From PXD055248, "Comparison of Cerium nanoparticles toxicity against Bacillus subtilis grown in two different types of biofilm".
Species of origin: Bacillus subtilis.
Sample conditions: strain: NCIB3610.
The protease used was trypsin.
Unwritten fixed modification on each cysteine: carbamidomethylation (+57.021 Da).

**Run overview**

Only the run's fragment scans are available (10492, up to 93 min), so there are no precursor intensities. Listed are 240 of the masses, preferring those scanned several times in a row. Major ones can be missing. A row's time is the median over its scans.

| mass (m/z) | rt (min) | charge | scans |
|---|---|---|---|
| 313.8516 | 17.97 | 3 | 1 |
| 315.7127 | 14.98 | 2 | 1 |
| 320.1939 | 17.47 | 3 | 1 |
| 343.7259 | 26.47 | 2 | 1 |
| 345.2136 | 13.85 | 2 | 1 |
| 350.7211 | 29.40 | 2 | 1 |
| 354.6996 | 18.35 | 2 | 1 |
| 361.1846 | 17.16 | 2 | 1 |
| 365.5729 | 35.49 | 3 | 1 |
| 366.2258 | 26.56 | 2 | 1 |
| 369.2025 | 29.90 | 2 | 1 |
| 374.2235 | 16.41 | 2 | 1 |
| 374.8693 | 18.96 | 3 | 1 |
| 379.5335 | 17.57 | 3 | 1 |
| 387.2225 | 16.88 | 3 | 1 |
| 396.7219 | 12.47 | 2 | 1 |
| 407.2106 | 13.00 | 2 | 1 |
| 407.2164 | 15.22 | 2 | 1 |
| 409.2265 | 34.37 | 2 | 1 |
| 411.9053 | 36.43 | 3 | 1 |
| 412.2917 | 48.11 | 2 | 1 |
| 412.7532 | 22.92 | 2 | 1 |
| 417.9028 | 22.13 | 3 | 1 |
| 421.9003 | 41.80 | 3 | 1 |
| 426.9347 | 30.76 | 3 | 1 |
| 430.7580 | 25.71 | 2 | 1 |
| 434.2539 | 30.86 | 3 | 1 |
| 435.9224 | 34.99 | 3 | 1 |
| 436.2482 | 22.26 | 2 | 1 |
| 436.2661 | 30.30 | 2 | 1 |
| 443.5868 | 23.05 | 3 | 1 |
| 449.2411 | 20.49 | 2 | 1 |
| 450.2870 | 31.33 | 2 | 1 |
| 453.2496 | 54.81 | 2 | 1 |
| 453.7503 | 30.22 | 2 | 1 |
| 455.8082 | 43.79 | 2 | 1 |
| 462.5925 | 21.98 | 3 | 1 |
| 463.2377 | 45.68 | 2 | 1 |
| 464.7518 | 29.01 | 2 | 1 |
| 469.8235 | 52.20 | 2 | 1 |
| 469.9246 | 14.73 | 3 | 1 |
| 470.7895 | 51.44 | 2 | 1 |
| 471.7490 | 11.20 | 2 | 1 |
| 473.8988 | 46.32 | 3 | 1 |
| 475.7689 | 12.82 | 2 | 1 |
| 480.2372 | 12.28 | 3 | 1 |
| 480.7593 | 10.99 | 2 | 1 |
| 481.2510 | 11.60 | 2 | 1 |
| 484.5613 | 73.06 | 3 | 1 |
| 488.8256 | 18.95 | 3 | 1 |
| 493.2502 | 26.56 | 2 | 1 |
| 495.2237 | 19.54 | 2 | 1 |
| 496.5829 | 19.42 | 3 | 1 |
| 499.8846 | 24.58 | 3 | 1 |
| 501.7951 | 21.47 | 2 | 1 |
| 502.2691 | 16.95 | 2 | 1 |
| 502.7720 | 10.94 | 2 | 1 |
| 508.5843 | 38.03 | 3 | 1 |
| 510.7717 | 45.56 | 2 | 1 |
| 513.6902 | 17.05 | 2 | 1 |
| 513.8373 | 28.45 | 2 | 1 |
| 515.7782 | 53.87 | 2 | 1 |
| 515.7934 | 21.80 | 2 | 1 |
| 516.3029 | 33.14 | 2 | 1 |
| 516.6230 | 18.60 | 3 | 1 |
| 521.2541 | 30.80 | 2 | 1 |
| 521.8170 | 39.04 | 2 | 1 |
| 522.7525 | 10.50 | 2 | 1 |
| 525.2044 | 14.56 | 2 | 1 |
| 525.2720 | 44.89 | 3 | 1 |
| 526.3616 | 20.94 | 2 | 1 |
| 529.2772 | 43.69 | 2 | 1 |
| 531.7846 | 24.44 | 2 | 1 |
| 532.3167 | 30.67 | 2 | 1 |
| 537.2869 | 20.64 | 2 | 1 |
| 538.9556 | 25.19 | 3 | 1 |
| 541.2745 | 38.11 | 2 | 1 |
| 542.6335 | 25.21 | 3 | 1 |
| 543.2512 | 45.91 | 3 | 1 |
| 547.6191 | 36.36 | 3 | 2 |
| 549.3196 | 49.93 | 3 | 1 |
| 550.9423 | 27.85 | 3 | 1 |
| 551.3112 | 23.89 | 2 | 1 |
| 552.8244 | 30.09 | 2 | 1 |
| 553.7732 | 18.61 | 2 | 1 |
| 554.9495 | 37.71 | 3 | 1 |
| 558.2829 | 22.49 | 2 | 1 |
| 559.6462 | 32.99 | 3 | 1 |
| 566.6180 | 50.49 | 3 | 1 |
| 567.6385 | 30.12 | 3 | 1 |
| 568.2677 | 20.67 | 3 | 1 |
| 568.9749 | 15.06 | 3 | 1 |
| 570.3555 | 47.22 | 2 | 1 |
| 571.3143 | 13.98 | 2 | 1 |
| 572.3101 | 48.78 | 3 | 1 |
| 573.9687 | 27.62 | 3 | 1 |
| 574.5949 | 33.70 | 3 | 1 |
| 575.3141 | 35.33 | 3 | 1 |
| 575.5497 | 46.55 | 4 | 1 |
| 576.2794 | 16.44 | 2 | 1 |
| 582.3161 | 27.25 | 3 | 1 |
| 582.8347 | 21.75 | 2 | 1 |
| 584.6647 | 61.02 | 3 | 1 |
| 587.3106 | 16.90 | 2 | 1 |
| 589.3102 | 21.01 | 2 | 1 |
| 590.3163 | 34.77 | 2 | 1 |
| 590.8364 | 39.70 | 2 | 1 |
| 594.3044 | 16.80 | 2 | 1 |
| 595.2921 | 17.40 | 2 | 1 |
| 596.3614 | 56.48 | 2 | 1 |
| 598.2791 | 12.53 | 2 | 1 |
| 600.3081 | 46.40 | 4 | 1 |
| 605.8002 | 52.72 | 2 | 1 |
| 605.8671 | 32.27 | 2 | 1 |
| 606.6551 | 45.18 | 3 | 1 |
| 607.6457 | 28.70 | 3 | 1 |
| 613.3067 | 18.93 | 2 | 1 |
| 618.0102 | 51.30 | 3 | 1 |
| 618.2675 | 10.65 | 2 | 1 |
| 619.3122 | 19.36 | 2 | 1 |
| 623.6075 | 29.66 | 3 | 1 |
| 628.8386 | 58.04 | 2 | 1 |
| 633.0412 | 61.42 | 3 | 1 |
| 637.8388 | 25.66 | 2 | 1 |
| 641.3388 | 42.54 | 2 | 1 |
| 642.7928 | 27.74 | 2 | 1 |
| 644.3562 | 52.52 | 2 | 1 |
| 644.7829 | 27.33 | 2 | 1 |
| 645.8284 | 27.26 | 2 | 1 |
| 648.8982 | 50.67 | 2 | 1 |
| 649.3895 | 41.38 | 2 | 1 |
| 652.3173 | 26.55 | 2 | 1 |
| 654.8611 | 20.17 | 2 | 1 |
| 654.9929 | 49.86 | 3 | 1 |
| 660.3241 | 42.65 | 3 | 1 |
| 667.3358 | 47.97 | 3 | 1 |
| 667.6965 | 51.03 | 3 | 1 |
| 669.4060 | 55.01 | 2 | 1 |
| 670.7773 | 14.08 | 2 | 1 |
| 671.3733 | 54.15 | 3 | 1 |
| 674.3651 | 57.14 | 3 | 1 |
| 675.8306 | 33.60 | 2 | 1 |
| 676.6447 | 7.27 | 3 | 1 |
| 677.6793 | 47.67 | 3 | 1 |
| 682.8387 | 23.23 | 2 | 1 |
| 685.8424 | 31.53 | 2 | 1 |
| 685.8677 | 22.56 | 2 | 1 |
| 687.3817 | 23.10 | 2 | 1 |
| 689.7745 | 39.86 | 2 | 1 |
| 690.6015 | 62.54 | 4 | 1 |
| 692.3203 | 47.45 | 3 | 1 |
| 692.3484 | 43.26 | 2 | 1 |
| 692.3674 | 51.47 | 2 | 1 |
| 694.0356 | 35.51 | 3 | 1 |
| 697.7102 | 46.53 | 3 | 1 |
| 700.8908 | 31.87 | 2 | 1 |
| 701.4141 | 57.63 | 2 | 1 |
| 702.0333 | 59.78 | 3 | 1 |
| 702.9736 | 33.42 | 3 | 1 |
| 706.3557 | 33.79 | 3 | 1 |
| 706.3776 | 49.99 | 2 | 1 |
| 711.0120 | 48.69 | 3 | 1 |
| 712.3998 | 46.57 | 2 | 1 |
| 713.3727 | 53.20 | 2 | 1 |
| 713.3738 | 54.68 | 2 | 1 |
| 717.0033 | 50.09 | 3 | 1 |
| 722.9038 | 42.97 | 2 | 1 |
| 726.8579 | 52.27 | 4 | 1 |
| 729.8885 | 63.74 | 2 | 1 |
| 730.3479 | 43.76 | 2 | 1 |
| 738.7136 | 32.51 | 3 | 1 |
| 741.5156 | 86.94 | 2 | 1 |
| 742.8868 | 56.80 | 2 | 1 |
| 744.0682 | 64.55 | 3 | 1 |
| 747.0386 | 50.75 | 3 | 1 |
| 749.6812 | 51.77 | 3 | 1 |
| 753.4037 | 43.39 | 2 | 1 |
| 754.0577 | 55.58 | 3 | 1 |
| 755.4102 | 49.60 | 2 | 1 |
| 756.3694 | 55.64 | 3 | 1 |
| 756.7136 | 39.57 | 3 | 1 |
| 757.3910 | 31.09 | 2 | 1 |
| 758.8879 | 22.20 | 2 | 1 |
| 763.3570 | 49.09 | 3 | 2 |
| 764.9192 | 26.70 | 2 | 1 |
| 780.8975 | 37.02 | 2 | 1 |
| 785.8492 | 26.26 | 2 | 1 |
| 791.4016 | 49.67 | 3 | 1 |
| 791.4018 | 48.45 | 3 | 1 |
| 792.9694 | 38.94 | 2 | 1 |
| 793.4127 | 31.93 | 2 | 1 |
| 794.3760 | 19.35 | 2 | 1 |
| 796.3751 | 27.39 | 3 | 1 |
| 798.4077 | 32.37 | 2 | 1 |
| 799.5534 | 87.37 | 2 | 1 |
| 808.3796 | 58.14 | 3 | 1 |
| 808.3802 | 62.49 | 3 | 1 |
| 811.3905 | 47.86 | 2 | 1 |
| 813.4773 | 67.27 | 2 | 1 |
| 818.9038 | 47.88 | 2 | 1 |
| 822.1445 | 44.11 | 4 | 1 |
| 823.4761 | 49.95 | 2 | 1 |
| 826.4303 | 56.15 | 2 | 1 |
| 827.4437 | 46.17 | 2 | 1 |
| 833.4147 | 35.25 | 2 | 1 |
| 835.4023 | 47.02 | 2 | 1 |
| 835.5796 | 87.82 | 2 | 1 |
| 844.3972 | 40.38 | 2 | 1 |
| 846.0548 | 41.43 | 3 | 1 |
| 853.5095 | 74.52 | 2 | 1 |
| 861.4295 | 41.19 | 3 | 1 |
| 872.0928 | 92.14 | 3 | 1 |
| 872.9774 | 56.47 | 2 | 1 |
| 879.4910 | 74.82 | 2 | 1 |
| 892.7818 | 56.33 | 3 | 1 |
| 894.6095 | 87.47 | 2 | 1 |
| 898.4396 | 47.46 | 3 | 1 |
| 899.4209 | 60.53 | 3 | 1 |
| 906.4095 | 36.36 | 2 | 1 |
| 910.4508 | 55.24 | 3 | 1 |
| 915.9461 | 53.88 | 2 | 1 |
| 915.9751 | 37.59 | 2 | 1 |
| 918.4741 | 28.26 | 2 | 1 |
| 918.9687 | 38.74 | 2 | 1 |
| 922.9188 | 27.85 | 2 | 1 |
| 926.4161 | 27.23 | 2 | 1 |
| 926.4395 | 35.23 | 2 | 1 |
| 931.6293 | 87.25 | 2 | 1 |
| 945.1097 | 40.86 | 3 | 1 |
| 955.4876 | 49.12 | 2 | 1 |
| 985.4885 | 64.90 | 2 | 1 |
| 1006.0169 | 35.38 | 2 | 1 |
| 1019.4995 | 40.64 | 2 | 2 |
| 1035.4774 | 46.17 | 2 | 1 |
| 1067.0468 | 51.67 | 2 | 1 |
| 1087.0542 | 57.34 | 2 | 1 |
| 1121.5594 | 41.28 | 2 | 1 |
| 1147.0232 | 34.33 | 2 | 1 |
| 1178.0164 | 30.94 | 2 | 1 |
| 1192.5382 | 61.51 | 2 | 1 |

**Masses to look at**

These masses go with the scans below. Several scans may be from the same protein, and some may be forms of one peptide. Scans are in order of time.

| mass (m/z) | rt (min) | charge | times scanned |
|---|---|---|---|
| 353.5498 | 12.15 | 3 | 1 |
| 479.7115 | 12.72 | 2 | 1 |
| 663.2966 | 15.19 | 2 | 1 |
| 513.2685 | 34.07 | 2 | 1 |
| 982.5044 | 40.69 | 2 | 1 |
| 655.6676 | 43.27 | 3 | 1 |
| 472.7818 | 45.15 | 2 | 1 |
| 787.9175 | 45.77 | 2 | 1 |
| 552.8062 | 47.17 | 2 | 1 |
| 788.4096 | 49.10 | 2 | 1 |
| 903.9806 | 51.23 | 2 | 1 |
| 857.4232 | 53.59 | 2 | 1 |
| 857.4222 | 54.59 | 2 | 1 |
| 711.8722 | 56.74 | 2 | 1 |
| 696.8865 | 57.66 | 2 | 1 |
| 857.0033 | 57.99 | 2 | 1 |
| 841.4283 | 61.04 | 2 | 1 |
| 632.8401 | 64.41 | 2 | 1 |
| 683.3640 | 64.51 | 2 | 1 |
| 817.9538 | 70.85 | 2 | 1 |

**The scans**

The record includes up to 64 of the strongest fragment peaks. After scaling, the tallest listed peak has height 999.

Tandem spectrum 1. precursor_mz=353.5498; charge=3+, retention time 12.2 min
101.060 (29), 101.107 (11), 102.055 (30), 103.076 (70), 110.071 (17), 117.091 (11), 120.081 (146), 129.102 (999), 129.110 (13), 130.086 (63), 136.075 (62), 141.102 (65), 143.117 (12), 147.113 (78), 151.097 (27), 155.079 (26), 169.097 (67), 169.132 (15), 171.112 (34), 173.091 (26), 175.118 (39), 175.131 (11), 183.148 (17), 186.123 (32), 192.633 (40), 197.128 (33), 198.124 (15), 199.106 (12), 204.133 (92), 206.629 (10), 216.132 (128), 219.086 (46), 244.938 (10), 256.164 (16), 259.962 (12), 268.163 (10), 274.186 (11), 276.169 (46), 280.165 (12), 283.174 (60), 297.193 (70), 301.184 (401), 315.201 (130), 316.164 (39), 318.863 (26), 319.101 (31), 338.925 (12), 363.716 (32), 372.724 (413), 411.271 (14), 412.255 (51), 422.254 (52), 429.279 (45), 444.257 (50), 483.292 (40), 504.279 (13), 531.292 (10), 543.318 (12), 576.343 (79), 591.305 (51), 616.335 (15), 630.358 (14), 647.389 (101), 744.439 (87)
Assignment: SKVPAFKPGK, probability 0.99
Fragment matches: 101.107 imm K, 120.081 imm F, 129.102 y_1-18, 130.086 y_1-17, 141.102 internal PA-28, 147.113 y_1, 151.097 y_3^2, 155.079 internal PG, 169.097 internal PA, 169.132 internal VP-28, 186.123 y_2-18, 197.128 internal VP, 198.124 b_2-18, 199.106 b_2-17, 204.133 y_2, 206.629 b_4^2, 216.132 b_2, 268.163 internal VPA, 276.169 internal FK, 280.165 y_5-17^2, 283.174 y_3-18, 297.193 b_3-18, 301.184 y_3, 315.201 b_3, 316.164 internal PAF, 372.724 y_7^2, 411.271 y_4-18, 412.255 b_4, 422.254 y_8^2, 429.279 y_4, 444.257 internal PAFK, 483.292 b_5, 576.343 y_5, 630.358 b_6, 647.389 y_6, 744.439 y_7

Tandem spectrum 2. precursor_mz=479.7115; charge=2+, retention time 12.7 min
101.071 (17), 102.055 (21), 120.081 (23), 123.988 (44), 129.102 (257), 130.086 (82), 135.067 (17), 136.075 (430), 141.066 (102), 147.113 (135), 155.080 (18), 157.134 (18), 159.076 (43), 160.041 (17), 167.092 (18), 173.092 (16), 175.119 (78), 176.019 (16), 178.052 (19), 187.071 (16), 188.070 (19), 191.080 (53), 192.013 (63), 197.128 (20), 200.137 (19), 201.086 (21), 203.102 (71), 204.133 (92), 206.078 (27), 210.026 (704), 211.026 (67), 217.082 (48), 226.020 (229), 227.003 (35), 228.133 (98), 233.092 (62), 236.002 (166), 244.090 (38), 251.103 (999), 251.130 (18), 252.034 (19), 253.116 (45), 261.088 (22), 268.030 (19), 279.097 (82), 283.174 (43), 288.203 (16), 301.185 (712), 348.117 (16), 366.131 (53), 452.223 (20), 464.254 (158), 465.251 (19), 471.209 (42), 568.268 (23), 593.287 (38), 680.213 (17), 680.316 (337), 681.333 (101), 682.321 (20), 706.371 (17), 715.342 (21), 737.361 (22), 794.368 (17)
Assignment: DYSEYPGK, probability 0.99
Fragment matches: 102.055 imm E, 129.102 y_1-18, 130.086 y_1-17, 136.075 imm Y, 147.113 y_1, 155.080 internal PG, 204.133 y_2, 217.082 internal SE, 251.103 a_2, 261.088 b_2-18, 279.097 b_2, 283.174 y_3-18, 301.185 y_3, 348.117 b_3-18, 366.131 b_3, 464.254 y_4, 593.287 y_5, 680.316 y_6

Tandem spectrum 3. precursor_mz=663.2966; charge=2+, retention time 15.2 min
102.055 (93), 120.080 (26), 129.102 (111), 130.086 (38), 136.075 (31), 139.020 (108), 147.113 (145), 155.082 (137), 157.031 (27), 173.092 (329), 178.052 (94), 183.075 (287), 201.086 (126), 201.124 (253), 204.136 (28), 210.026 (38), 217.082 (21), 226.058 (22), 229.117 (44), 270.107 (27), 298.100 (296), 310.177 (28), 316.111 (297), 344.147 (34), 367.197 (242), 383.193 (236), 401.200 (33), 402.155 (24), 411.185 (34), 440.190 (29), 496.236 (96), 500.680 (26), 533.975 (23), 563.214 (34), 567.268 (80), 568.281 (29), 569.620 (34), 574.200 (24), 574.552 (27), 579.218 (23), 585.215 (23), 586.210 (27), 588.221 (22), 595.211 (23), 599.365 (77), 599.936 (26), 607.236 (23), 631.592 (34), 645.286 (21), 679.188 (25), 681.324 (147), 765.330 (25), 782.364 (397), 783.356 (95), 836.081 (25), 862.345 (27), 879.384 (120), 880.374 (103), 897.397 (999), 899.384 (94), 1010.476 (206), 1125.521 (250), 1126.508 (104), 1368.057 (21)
Assignment: EADIDTNAEGYK, probability 0.99
Fragment matches: 102.055 a_1, 129.102 y_1-18, 130.086 y_1-17, 136.075 imm Y, 147.113 y_1, 173.092 a_2, 183.075 b_2-18, 201.086 b_2, 201.124 internal DI-28, 217.082 internal DT, 229.117 internal DI, 298.100 b_3-18, 310.177 y_2, 316.111 b_3, 344.147 internal DID, 367.197 y_3, 411.185 b_4-18, 440.190 y_8-18^2, 496.236 y_4, 567.268 y_5, 681.324 y_6, 765.330 y_7-17, 782.364 y_7, 879.384 y_8-18, 880.374 y_8-17, 897.397 y_8, 1010.476 y_9, 1125.521 y_10

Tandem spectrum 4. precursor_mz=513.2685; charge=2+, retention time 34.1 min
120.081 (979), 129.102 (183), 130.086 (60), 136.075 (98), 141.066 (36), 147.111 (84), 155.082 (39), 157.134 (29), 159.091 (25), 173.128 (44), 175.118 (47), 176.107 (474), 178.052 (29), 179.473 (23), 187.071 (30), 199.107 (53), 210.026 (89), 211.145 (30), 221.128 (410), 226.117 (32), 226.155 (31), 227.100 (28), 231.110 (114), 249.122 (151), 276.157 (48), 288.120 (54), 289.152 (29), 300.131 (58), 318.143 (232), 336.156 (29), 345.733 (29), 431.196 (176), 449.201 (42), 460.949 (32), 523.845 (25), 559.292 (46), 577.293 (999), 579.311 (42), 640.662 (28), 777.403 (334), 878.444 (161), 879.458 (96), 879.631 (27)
Assignment: FTSIPGFEK, probability 0.98
Fragment matches: 120.081 imm F, 129.102 y_1-18, 130.086 y_1-17, 147.111 y_1, 155.082 internal PG, 211.145 internal IP, 221.128 a_2, 231.110 b_2-18, 249.122 b_2, 276.157 y_2, 289.152 y_5^2, 318.143 b_3-18, 336.156 b_3, 559.292 y_5-18, 577.293 y_5, 777.403 y_7

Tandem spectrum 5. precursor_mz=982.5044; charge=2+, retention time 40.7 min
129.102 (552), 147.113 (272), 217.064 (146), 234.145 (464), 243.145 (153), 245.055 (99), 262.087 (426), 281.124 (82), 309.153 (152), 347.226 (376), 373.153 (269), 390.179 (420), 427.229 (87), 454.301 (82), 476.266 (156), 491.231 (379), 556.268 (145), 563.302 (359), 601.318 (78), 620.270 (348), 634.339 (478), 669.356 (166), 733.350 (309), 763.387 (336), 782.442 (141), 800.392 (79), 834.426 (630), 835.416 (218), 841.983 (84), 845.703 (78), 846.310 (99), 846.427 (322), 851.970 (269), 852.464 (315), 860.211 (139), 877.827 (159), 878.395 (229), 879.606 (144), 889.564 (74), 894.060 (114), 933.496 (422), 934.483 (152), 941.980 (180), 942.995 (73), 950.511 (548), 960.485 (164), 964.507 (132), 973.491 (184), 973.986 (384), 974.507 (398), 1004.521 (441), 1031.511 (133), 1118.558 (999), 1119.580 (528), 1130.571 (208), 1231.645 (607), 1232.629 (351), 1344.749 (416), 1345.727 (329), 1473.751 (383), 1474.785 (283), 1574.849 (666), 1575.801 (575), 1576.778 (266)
Assignment: M[Oxidation]NKTELINAVAEASELSK, probability 0.99
Fragment matches: 129.102 y_1-18, 147.113 y_1, 234.145 y_2, 243.145 internal NK, 245.055 b_2-17, 262.087 b_2, 347.226 y_3, 373.153 b_3-17, 390.179 b_3, 427.229 b_4-64, 476.266 y_4, 491.231 b_4, 556.268 b_5-64, 563.302 y_5, 601.318 b_11^2, 620.270 b_5, 634.339 y_6, 669.356 b_6-64, 733.350 b_6, 763.387 y_7, 782.442 b_7-64, 800.392 b_15-18^2, 834.426 y_8, 846.427 b_7, 851.970 y_16^2, 933.496 y_9, 960.485 b_8, 973.491 precursor-18^2, 973.986 precursor-17^2, 1004.521 y_10, 1031.511 b_9, 1118.558 y_11, 1130.571 b_10, 1231.645 y_12, 1344.749 y_13, 1473.751 y_14, 1574.849 y_15

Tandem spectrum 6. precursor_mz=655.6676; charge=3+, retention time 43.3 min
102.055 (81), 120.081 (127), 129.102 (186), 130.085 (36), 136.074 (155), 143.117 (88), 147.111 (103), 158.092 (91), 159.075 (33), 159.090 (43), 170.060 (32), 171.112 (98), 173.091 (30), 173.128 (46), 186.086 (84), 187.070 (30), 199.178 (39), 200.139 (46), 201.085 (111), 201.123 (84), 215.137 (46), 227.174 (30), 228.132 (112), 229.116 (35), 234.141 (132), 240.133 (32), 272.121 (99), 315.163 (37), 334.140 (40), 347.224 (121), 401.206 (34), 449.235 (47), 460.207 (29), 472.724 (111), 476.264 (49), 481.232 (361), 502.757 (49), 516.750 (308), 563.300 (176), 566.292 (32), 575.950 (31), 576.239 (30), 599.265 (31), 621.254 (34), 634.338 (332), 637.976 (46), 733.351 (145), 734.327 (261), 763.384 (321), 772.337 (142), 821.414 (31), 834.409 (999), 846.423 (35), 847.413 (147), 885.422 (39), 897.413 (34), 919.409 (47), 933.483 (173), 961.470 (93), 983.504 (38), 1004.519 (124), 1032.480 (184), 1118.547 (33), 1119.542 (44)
Compared with scan 5, the neutral mass is about 0.99 Da heavier. Shared peaks include that scan's y_4, y_5, y_6, y_7, y_8, y_9, y_10 and y_11. Shifted by that mass: scan 5's b_5 to 621.254, b_6 to 734.327, b_7 to 847.413, b_8 to 961.470, b_9 to 1032.480.
Assignment: M[Oxidation]N[Deamidated]KTELINAVAEASELSK, probability 0.80; or M[Oxidation]NKTELIN[Deamidated]AVAEASELSK, probability 0.15
Fragment matches (top candidate): 102.055 imm E, 129.102 y_1-18, 130.085 y_1-17, 143.117 internal AV-28, 147.111 y_1, 158.092 internal NA-28, 159.075 internal AS, 171.112 internal AV, 173.091 internal AE-28, 173.128 internal LS-28, 186.086 internal NA, 199.178 internal LI-28, 200.139 internal IN-28, 201.085 internal AE, 201.123 internal LS, 227.174 internal LI, 228.132 internal IN, 234.141 y_2, 272.121 internal AEA, 347.224 y_3, 472.724 b_8-17^2, 476.264 y_4, 481.232 b_8^2, 502.757 y_10^2, 516.750 b_9^2, 563.300 y_5, 566.292 b_10^2, 621.254 b_5, 634.338 y_6, 734.327 b_6, 763.384 y_7, 834.409 y_8, 847.413 b_7, 933.483 y_9, 961.470 b_8, 1004.519 y_10, 1032.480 b_9, 1118.547 y_11, 1119.542 y_11+i

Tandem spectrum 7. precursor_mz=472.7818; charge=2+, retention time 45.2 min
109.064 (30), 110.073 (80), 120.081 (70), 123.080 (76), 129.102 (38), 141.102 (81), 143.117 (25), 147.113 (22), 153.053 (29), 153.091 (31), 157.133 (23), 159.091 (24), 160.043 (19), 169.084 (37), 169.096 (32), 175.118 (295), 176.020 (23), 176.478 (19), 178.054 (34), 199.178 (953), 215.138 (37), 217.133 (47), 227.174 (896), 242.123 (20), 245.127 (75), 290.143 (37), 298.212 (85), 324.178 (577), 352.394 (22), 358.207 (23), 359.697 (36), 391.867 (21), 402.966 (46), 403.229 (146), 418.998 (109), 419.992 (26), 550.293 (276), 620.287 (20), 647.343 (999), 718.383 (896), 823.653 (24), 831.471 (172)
Assignment: LLAPFLDR, probability 0.99
Fragment matches: 120.081 imm F, 141.102 internal AP-28, 169.096 internal AP, 175.118 y_1, 199.178 a_2, 217.133 internal PF-28, 227.174 b_2, 245.127 internal PF, 290.143 y_2, 298.212 b_3, 324.178 y_5^2, 359.697 y_6^2, 403.229 y_3, 550.293 y_4, 647.343 y_5, 718.383 y_6, 831.471 y_7

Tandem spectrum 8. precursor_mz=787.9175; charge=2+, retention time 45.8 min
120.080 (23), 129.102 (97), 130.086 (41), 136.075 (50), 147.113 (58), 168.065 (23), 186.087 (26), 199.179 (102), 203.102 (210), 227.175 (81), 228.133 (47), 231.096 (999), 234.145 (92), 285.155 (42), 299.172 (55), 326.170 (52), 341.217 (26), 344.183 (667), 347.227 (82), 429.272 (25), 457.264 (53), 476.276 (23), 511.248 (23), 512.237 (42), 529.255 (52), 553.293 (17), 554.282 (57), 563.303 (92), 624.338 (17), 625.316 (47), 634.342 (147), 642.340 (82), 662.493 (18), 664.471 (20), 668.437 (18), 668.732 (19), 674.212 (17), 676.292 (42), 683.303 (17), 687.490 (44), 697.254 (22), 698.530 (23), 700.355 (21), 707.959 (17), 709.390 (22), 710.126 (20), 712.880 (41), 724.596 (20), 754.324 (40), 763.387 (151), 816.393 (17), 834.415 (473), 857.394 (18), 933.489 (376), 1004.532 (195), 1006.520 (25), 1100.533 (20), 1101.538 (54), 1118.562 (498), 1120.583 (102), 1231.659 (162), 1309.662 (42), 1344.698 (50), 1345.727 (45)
Against scan 5, the neutral mass is about 389.17 Da lighter. The peaks in common include scan 5's y_5, y_6, y_7, y_8, y_9, y_10, y_11 and y_12. Shifted by that mass: scan 5's b_5 to 231.096 (b_2 here), b_6 to 344.183 (b_3 here), b_7 to 457.264 (b_4 here), b_9 to 642.340 (b_6 here).
Assignment: TELINAVAEASELSK, probability 0.99
Fragment matches: 129.102 y_1-18, 130.086 y_1-17, 147.113 y_1, 186.087 internal NA, 199.179 internal LI-28, 203.102 a_2, 227.175 internal LI, 228.133 internal IN, 231.096 b_2, 234.145 y_2, 285.155 internal NAV, 299.172 internal INA, 326.170 b_3-18, 341.217 internal LIN, 344.183 b_3, 347.227 y_3, 429.272 a_4, 457.264 b_4, 476.276 y_4, 553.293 b_5-18, 554.282 b_5-17, 563.303 y_5, 624.338 b_6-18, 625.316 b_6-17, 634.342 y_6, 642.340 b_6, 763.387 y_7, 834.415 y_8, 933.489 y_9, 1004.532 y_10, 1101.538 y_11-17, 1118.562 y_11, 1231.659 y_12

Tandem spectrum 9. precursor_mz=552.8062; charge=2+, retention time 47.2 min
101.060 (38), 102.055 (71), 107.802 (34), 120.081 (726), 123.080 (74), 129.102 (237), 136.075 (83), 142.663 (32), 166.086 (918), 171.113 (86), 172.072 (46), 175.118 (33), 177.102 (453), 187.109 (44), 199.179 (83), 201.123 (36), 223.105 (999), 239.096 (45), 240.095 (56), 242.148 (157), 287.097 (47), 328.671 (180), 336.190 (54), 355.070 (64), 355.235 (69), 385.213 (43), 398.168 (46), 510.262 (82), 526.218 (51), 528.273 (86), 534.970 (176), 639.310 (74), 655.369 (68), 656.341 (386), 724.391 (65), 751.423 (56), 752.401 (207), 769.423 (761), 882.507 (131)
Assignment: NGDKIQLIGF, probability 0.99
Fragment matches: 120.081 imm F, 166.086 y_1, 171.113 internal IG, 172.072 b_2, 223.105 y_2, 242.148 internal IQ, 287.097 b_3, 328.671 b_6^2, 336.190 y_3, 355.235 internal IQL, 385.213 b_7^2, 398.168 b_4-17, 510.262 b_5-18, 528.273 b_5, 639.310 b_6-17, 656.341 b_6, 751.423 b_7-18, 752.401 b_7-17, 769.423 b_7, 882.507 b_8

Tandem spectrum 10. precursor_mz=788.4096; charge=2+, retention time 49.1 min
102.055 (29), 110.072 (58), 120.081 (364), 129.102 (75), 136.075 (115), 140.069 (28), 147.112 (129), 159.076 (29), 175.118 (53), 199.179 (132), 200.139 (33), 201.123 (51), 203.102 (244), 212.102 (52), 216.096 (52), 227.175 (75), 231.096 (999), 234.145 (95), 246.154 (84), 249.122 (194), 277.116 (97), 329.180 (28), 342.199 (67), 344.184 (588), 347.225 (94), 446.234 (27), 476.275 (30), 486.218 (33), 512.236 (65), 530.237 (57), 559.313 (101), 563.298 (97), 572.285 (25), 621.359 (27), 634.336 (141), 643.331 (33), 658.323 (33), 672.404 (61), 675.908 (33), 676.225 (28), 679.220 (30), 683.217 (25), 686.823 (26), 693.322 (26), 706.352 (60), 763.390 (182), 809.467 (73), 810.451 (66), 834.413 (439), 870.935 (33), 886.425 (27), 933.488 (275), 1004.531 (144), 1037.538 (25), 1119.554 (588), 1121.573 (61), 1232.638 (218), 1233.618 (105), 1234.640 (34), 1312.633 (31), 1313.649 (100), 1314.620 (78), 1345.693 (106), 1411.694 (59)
Relative to scan 8, this peptide measures about 0.98 Da heavier. Shared peaks include that scan's y_3, y_4, y_5, y_6, y_7, y_8, y_9 and y_10. Shifted by that mass: that scan's b_6 to 643.331, y_11 to 1119.554, y_12 to 1232.638.
Assignment: TELIN[Deamidated]AVAEASELSK, probability 0.99
Fragment matches: 102.055 imm E, 129.102 y_1-18, 147.112 y_1, 159.076 internal AS, 199.179 internal LI-28, 201.123 internal LS, 203.102 a_2, 227.175 internal LI, 231.096 b_2, 234.145 y_2, 344.184 b_3, 347.225 y_3, 476.275 y_4, 563.298 y_5, 572.285 b_5, 634.336 y_6, 643.331 b_6, 763.390 y_7, 834.413 y_8, 933.488 y_9, 1004.531 y_10, 1119.554 y_11, 1232.638 y_12, 1411.694 b_14-18

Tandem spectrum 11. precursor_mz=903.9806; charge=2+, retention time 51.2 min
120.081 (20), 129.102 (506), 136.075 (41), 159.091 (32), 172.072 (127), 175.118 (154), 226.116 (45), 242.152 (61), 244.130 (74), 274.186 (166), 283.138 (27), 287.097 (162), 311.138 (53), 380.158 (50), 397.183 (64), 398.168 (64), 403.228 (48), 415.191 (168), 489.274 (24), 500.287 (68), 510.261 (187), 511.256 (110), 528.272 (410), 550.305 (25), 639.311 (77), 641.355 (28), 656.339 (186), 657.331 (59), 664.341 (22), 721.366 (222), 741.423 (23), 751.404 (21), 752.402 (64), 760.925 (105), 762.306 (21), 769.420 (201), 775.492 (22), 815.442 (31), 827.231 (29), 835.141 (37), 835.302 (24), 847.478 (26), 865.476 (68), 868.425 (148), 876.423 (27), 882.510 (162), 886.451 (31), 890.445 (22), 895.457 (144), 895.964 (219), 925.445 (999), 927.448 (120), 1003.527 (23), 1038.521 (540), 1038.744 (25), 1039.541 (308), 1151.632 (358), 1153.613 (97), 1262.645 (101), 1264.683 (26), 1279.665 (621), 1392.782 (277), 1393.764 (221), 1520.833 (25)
Relative to scan 9, the neutral mass is about 702.35 Da heavier. Shared peaks include that scan's b_2, b_3, b_5, b_6, b_7 and b_8. Moved by the same mass: scan 9's y_1 to 868.425 (y_7 here), y_2 to 925.445 (y_8 here), y_3 to 1038.521 (y_9 here).
Assignment: NGDKIQLIGFGNFEVR, probability 0.99
Fragment matches: 120.081 imm F, 172.072 b_2, 175.118 y_1, 244.130 internal DK, 274.186 y_2, 287.097 b_3, 397.183 b_4-18, 398.168 b_4-17, 403.228 y_3, 415.191 b_4, 510.261 b_5-18, 511.256 b_5-17, 528.272 b_5, 550.305 y_4, 639.311 b_6-17, 656.339 b_6, 664.341 y_5, 721.366 y_6, 741.423 a_7, 751.404 b_7-18, 752.402 b_7-17, 760.925 y_13^2, 769.420 b_7, 865.476 b_8-17, 868.425 y_7, 882.510 b_8, 895.457 precursor-17^2, 895.964 precursor-17^2+i, 925.445 y_8, 1038.521 y_9, 1151.632 y_10, 1262.645 y_11-17, 1279.665 y_11, 1392.782 y_12, 1520.833 y_13

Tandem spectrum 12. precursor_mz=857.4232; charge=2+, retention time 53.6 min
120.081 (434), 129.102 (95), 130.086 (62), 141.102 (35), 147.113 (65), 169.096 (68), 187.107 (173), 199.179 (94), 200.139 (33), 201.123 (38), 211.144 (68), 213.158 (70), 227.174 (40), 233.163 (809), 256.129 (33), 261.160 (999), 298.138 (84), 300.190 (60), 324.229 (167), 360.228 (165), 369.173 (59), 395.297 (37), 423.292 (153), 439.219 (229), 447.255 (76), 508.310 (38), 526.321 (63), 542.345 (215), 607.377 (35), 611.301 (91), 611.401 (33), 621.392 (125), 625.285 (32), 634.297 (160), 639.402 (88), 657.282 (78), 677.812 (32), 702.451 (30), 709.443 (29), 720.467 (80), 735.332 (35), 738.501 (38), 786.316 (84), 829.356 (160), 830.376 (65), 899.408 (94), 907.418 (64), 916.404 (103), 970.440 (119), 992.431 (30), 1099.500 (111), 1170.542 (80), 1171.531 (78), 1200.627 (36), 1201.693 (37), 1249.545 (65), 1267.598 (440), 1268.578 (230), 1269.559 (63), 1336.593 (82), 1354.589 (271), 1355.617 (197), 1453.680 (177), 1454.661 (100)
Assignment: FLVSPAEALEW[Dioxidation]YEK, probability 0.90
Fragment matches: 120.081 imm F, 129.102 y_1-18, 130.086 y_1-17, 141.102 internal PA-28, 147.113 y_1, 169.096 internal PA, 187.107 internal VS, 213.158 internal LV, 233.163 a_2, 256.129 internal SPA, 261.160 b_2, 298.138 internal PAE, 300.190 internal LVS, 360.228 b_3, 439.219 y_3, 447.255 b_4, 611.301 internal PAEALE, 625.285 y_10-18^2, 634.297 y_10^2, 657.282 y_4, 677.812 y_11^2, 786.316 y_5, 899.408 y_6, 970.440 y_7, 1099.500 y_8, 1170.542 y_9, 1267.598 y_10, 1336.593 y_11-18, 1453.680 y_12

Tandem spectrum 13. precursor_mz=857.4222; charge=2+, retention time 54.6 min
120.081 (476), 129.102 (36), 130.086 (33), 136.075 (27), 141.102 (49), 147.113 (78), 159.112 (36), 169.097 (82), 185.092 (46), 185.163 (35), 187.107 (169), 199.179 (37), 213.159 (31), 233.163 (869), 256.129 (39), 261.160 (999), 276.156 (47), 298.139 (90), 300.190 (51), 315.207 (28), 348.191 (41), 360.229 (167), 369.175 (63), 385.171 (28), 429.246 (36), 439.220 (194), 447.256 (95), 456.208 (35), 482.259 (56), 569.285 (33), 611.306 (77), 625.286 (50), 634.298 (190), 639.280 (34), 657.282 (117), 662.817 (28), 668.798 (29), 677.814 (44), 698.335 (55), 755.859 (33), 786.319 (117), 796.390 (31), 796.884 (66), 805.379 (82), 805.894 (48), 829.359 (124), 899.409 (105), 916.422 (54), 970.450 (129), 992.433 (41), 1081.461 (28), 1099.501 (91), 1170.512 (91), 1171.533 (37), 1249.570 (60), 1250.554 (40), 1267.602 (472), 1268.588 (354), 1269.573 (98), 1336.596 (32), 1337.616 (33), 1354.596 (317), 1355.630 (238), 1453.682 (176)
The same precursor as scan 12. Recurring here: scan 12's y_5, y_6, y_7, y_8, y_10, y_10^2, y_11^2 and y_12.
Assignment: FLVSPAEALEW[Dioxidation]YEK, probability 0.90
Fragment matches: 120.081 imm F, 129.102 y_1-18, 130.086 y_1-17, 136.075 imm Y, 141.102 internal PA-28, 147.113 y_1, 159.112 internal VS-28, 169.097 internal PA, 185.092 internal SP, 185.163 internal LV-28, 187.107 internal VS, 213.159 internal LV, 233.163 a_2, 256.129 internal SPA, 261.160 b_2, 276.156 y_2, 298.139 internal PAE, 300.190 internal LVS, 360.229 b_3, 369.175 internal PAEA, 385.171 internal SPAE, 429.246 b_4-18, 439.220 y_3, 447.256 b_4, 482.259 internal PAEAL, 611.306 internal PAEALE, 625.286 y_10-18^2, 634.298 y_10^2, 639.280 y_4-18, 657.282 y_4, 668.798 y_11-18^2, 677.814 y_11^2, 786.319 y_5, 899.409 y_6, 970.450 y_7, 1099.501 y_8, 1170.512 y_9, 1249.570 y_10-18, 1250.554 y_10-17, 1267.602 y_10, 1336.596 y_11-18, 1337.616 y_11-17, 1354.596 y_11, 1453.682 y_12

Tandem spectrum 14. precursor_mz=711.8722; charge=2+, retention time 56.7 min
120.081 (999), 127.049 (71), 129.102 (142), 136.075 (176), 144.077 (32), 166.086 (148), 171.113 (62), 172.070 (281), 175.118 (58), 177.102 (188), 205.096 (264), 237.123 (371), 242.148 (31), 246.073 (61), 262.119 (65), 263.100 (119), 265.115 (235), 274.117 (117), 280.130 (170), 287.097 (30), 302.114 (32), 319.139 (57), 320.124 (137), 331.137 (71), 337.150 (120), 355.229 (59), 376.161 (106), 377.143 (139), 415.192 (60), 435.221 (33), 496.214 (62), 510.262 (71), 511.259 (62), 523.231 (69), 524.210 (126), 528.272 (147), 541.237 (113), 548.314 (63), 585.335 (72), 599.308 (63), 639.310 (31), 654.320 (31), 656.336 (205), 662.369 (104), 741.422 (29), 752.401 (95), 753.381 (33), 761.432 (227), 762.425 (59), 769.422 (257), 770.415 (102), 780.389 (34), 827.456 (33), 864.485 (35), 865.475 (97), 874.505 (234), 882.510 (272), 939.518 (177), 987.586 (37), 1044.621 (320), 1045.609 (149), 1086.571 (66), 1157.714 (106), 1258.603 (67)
Compared with scan 9, this peptide measures about 318.13 Da heavier. Shared peaks include that scan's b_2, b_3, b_5, b_6, b_7, b_8 and y_1. Shifted by that mass: that scan's y_2 to 541.237 (y_5 here), y_3 to 654.320 (y_6 here).
Assignment: NGDKIQLIGFGNF, probability 0.99
Fragment matches: 120.081 imm F, 144.077 a_2, 166.086 y_1, 171.113 internal IG, 172.070 b_2, 177.102 internal GF-28, 205.096 internal GF, 242.148 internal IQ, 262.119 y_2-18, 263.100 y_2-17, 280.130 y_2, 287.097 b_3, 319.139 y_3-18, 320.124 y_3-17, 337.150 y_3, 376.161 internal GFGN, 415.192 b_4, 510.262 b_5-18, 511.259 b_5-17, 524.210 y_5-17, 528.272 b_5, 541.237 y_5, 639.310 b_6-17, 654.320 y_6, 656.336 b_6, 741.422 a_7, 752.401 b_7-17, 769.422 b_7, 864.485 b_8-18, 865.475 b_8-17, 882.510 b_8, 939.518 b_9

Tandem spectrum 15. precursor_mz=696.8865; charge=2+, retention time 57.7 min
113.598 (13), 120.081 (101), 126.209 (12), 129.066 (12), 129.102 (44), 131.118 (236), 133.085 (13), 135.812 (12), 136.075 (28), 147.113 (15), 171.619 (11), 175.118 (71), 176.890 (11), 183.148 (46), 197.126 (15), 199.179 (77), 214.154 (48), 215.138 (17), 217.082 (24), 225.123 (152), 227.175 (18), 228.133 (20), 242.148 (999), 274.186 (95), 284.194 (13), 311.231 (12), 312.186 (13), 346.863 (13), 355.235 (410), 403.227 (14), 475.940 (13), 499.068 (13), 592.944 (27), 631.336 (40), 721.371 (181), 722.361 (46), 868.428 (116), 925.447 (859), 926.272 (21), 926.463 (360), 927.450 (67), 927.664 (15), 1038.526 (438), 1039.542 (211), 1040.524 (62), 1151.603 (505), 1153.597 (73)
Against scan 11, this peptide measures about 414.19 Da lighter. Shared peaks include scan 11's y_1, y_2, y_3, y_6, y_7, y_8 and y_9. Shifted by that mass: scan 11's b_6 to 242.148 (b_2 here), b_7 to 355.235 (b_3 here).
Assignment: IQLIGFGNFEVR, probability 0.99
Fragment matches: 120.081 imm F, 175.118 y_1, 199.179 internal LI-28, 214.154 a_2, 225.123 b_2-17, 227.175 internal LI, 242.148 b_2, 274.186 y_2, 284.194 internal LIG, 355.235 b_3, 403.227 y_3, 631.336 y_11-18^2, 721.371 y_6, 868.428 y_7, 925.447 y_8, 1038.526 y_9, 1151.603 y_10

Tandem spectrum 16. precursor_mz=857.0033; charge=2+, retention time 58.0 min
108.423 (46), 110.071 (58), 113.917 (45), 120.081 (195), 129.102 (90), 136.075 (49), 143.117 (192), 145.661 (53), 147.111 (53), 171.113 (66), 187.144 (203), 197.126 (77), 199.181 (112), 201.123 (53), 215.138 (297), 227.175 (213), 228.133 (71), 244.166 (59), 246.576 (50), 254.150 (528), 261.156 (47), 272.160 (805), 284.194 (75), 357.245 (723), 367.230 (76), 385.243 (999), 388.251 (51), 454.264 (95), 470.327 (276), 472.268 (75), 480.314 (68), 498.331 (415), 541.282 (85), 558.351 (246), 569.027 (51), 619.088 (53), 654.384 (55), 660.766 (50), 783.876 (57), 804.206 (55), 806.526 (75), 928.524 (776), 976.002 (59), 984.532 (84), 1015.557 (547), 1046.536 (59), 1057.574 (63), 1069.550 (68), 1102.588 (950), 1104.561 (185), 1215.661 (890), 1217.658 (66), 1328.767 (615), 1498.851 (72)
Assignment: ITGIILSSPCLGLQIK, probability 0.99
Fragment matches: 129.102 y_1-18, 143.117 internal GI-28, 147.111 y_1, 171.113 internal GI, 187.144 a_2, 197.126 b_2-18, 199.181 internal II-28, 201.123 internal LS, 215.138 b_2, 227.175 internal II, 244.166 a_3, 254.150 b_3-18, 272.160 b_3, 284.194 internal GII, 357.245 a_4, 367.230 b_4-18, 385.243 b_4, 388.251 y_3, 480.314 b_5-18, 498.331 b_5, 541.282 internal PCLGL, 558.351 y_5, 928.524 y_8, 1015.557 y_9, 1102.588 y_10, 1215.661 y_11, 1328.767 y_12, 1498.851 y_14

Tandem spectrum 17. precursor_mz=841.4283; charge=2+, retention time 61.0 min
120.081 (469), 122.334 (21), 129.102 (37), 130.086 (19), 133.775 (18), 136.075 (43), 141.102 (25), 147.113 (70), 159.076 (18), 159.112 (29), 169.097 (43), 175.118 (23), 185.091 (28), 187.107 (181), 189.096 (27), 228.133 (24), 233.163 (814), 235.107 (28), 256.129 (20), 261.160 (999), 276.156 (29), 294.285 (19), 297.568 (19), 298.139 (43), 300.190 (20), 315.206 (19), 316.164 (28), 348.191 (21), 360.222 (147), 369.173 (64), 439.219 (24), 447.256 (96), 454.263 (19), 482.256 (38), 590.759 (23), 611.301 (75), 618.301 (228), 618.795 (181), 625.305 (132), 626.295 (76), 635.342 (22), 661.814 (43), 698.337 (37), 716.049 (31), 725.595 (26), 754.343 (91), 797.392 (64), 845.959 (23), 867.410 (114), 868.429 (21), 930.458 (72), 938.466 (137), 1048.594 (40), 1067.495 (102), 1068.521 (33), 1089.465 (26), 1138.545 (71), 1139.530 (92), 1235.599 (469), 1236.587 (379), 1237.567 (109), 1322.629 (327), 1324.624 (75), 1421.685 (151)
Against scan 13, this peptide measures about 31.99 Da lighter. The peaks in common include that scan's b_2, b_3, b_4, y_1, y_2 and y_3. Shifted by that mass: scan 13's y_4 to 625.305, y_5 to 754.343, y_6 to 867.410, y_7 to 938.466, y_8 to 1067.495.
Assignment: FLVSPAEALEWYEK, probability 0.99
Fragment matches: 120.081 imm F, 129.102 y_1-18, 130.086 y_1-17, 136.075 imm Y, 141.102 internal PA-28, 147.113 y_1, 159.112 internal VS-28, 169.097 internal PA, 185.091 internal SP, 187.107 internal VS, 233.163 a_2, 256.129 internal SPA, 261.160 b_2, 276.156 y_2, 298.139 internal PAE, 300.190 internal LVS, 360.222 b_3, 439.219 y_3, 447.256 b_4, 611.301 internal PAEALE, 618.301 y_10^2, 625.305 y_4, 661.814 y_11^2, 754.343 y_5, 867.410 y_6, 938.466 y_7, 1067.495 y_8, 1138.545 y_9, 1235.599 y_10, 1322.629 y_11, 1421.685 y_12

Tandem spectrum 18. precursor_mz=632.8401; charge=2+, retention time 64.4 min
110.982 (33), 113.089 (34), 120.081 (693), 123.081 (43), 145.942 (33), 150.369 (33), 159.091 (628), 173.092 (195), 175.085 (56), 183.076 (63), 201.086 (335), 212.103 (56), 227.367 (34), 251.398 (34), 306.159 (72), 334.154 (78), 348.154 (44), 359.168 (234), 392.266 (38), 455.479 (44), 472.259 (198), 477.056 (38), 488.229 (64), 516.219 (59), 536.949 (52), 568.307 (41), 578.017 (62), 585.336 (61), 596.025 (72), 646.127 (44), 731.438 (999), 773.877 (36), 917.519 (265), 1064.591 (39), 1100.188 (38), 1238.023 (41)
Assignment: EAFWPNFLLK, probability 0.75
Fragment matches: 120.081 imm F, 159.091 imm W, 173.092 a_2, 183.076 b_2-18, 201.086 b_2, 212.103 internal PN, 306.159 internal FW-28, 334.154 internal FW, 348.154 b_3, 359.168 internal PNF, 516.219 b_4-18, 568.307 y_9^2, 585.336 internal PNFLL, 731.438 y_6, 917.519 y_7, 1064.591 y_8

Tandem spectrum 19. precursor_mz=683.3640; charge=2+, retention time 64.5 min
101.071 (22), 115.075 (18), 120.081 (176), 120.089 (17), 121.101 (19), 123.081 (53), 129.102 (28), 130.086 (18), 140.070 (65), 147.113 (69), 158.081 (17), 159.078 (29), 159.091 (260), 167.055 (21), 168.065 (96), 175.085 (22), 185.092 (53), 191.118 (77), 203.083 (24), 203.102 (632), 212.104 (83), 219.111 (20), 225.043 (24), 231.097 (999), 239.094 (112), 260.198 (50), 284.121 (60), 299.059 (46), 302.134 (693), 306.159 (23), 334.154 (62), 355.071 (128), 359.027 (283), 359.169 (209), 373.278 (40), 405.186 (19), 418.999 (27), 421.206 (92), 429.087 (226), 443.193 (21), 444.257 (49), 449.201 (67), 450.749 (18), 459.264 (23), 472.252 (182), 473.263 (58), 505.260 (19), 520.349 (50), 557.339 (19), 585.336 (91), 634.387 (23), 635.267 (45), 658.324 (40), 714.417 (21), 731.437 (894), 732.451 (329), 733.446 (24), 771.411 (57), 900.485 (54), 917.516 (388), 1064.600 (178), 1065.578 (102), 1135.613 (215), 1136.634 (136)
Assignment: TEAFWPNFLLK, probability 0.99
Fragment matches: 120.081 imm F, 129.102 y_1-18, 130.086 y_1-17, 147.113 y_1, 159.091 imm W, 191.118 internal AF-28, 203.102 a_2, 212.104 internal PN, 219.111 internal AF, 231.097 b_2, 260.198 y_2, 284.121 b_3-18, 302.134 b_3, 306.159 internal FW-28, 334.154 internal FW, 359.169 internal PNF, 373.278 y_3, 421.206 a_4, 449.201 b_4, 450.749 y_7-17^2, 459.264 y_7^2, 472.252 internal PNFL, 520.349 y_4, 585.336 internal PNFLL, 634.387 y_5, 714.417 y_6-17, 731.437 y_6, 900.485 y_7-17, 917.516 y_7, 1064.600 y_8, 1135.613 y_9

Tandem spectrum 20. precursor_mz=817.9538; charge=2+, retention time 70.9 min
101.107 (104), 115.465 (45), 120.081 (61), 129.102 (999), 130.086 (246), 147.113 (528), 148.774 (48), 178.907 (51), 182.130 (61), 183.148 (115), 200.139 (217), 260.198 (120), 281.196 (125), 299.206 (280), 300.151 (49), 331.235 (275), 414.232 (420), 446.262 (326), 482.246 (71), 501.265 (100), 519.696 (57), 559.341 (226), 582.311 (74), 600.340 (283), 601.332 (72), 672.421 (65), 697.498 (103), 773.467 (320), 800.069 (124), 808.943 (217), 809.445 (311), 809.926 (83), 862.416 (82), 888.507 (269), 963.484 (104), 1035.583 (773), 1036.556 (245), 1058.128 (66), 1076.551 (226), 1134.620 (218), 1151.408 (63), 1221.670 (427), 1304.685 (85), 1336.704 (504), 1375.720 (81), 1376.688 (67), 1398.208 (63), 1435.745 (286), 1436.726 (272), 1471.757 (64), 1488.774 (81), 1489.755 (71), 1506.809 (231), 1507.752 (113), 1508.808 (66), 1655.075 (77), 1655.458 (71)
Assignment: KAVDSVFDTILDALK, probability 0.99
Fragment matches: 101.107 a_1, 120.081 imm F, 129.102 y_1-18, 130.086 y_1-17, 147.113 y_1, 182.130 b_2-18, 200.139 b_2, 260.198 y_2, 281.196 b_3-18, 299.206 b_3, 331.235 y_3, 414.232 b_4, 446.262 y_4, 482.246 b_9^2, 501.265 b_5, 559.341 y_5, 600.340 b_6, 672.421 y_6, 773.467 y_7, 808.943 precursor-18^2, 809.445 precursor-17^2, 862.416 b_8, 888.507 y_8, 963.484 b_9, 1035.583 y_9, 1076.551 b_10, 1134.620 y_10, 1221.670 y_11, 1304.685 b_12, 1336.704 y_12, 1375.720 b_13, 1435.745 y_13, 1471.757 b_14-17, 1488.774 b_14, 1489.755 y_14-17, 1506.809 y_14

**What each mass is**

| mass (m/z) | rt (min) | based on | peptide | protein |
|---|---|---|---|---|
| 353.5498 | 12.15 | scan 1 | SKVPAFKPGK | hbs |
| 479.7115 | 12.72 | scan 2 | DYSEYPGK | qcrC |
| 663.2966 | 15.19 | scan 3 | EADIDTNAEGYK | qcrC |
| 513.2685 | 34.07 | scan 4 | FTSIPGFEK | yxbC |
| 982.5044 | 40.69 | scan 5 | M[Oxidation]NKTELINAVAEASELSK | hbs |
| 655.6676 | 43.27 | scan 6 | M[Oxidation]N[Deamidated]KTELINAVAEASELSK (site uncertain) | hbs |
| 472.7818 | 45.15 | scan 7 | LLAPFLDR | qcrC |
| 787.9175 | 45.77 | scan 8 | TELINAVAEASELSK | hbs |
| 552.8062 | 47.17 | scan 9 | NGDKIQLIGF | hbs |
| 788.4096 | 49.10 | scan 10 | TELIN[Deamidated]AVAEASELSK | hbs |
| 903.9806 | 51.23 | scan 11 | NGDKIQLIGFGNFEVR | hbs |
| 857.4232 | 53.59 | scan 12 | FLVSPAEALEW[Dioxidation]YEK | yxbC |
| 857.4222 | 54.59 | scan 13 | FLVSPAEALEW[Dioxidation]YEK | yxbC |
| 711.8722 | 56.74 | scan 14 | NGDKIQLIGFGNF | hbs |
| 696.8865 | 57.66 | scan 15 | IQLIGFGNFEVR | hbs |
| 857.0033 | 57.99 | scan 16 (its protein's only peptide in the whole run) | ITGIILSSPCLGLQIK | ytpA (rests on one peptide) |
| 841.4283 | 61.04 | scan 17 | FLVSPAEALEWYEK | yxbC |
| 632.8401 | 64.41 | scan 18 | EAFWPNFLLK (uncertain) | qcrC, if the peptide is right |
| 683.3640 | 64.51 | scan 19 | TEAFWPNFLLK | qcrC |
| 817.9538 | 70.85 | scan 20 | KAVDSVFDTILDALK | hbs |

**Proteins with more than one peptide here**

- Scans 1, 5, 6, 8, 9, 10, 11, 14, 15 and 20: 8 peptides of DNA-binding protein HU 1 (hbs, P08821). These scans cover residues 1-18, 23-53 and 74-83 of its 92 residues.
- Scans 2, 3, 7 and 19: 4 peptides of Menaquinol:cytochrome c reductase cytochrome c subunit (qcrC, P46913). These scans cover residues 26-44, 119-126 and 174-185 of its 255 residues. Scan 18 may belong here too.
- Scans 4, 12, 13 and 17: 2 peptides of Uncharacterized protein YxbC (yxbC, P46327). These scans cover residues 40-48 and 81-94 of its 330 residues.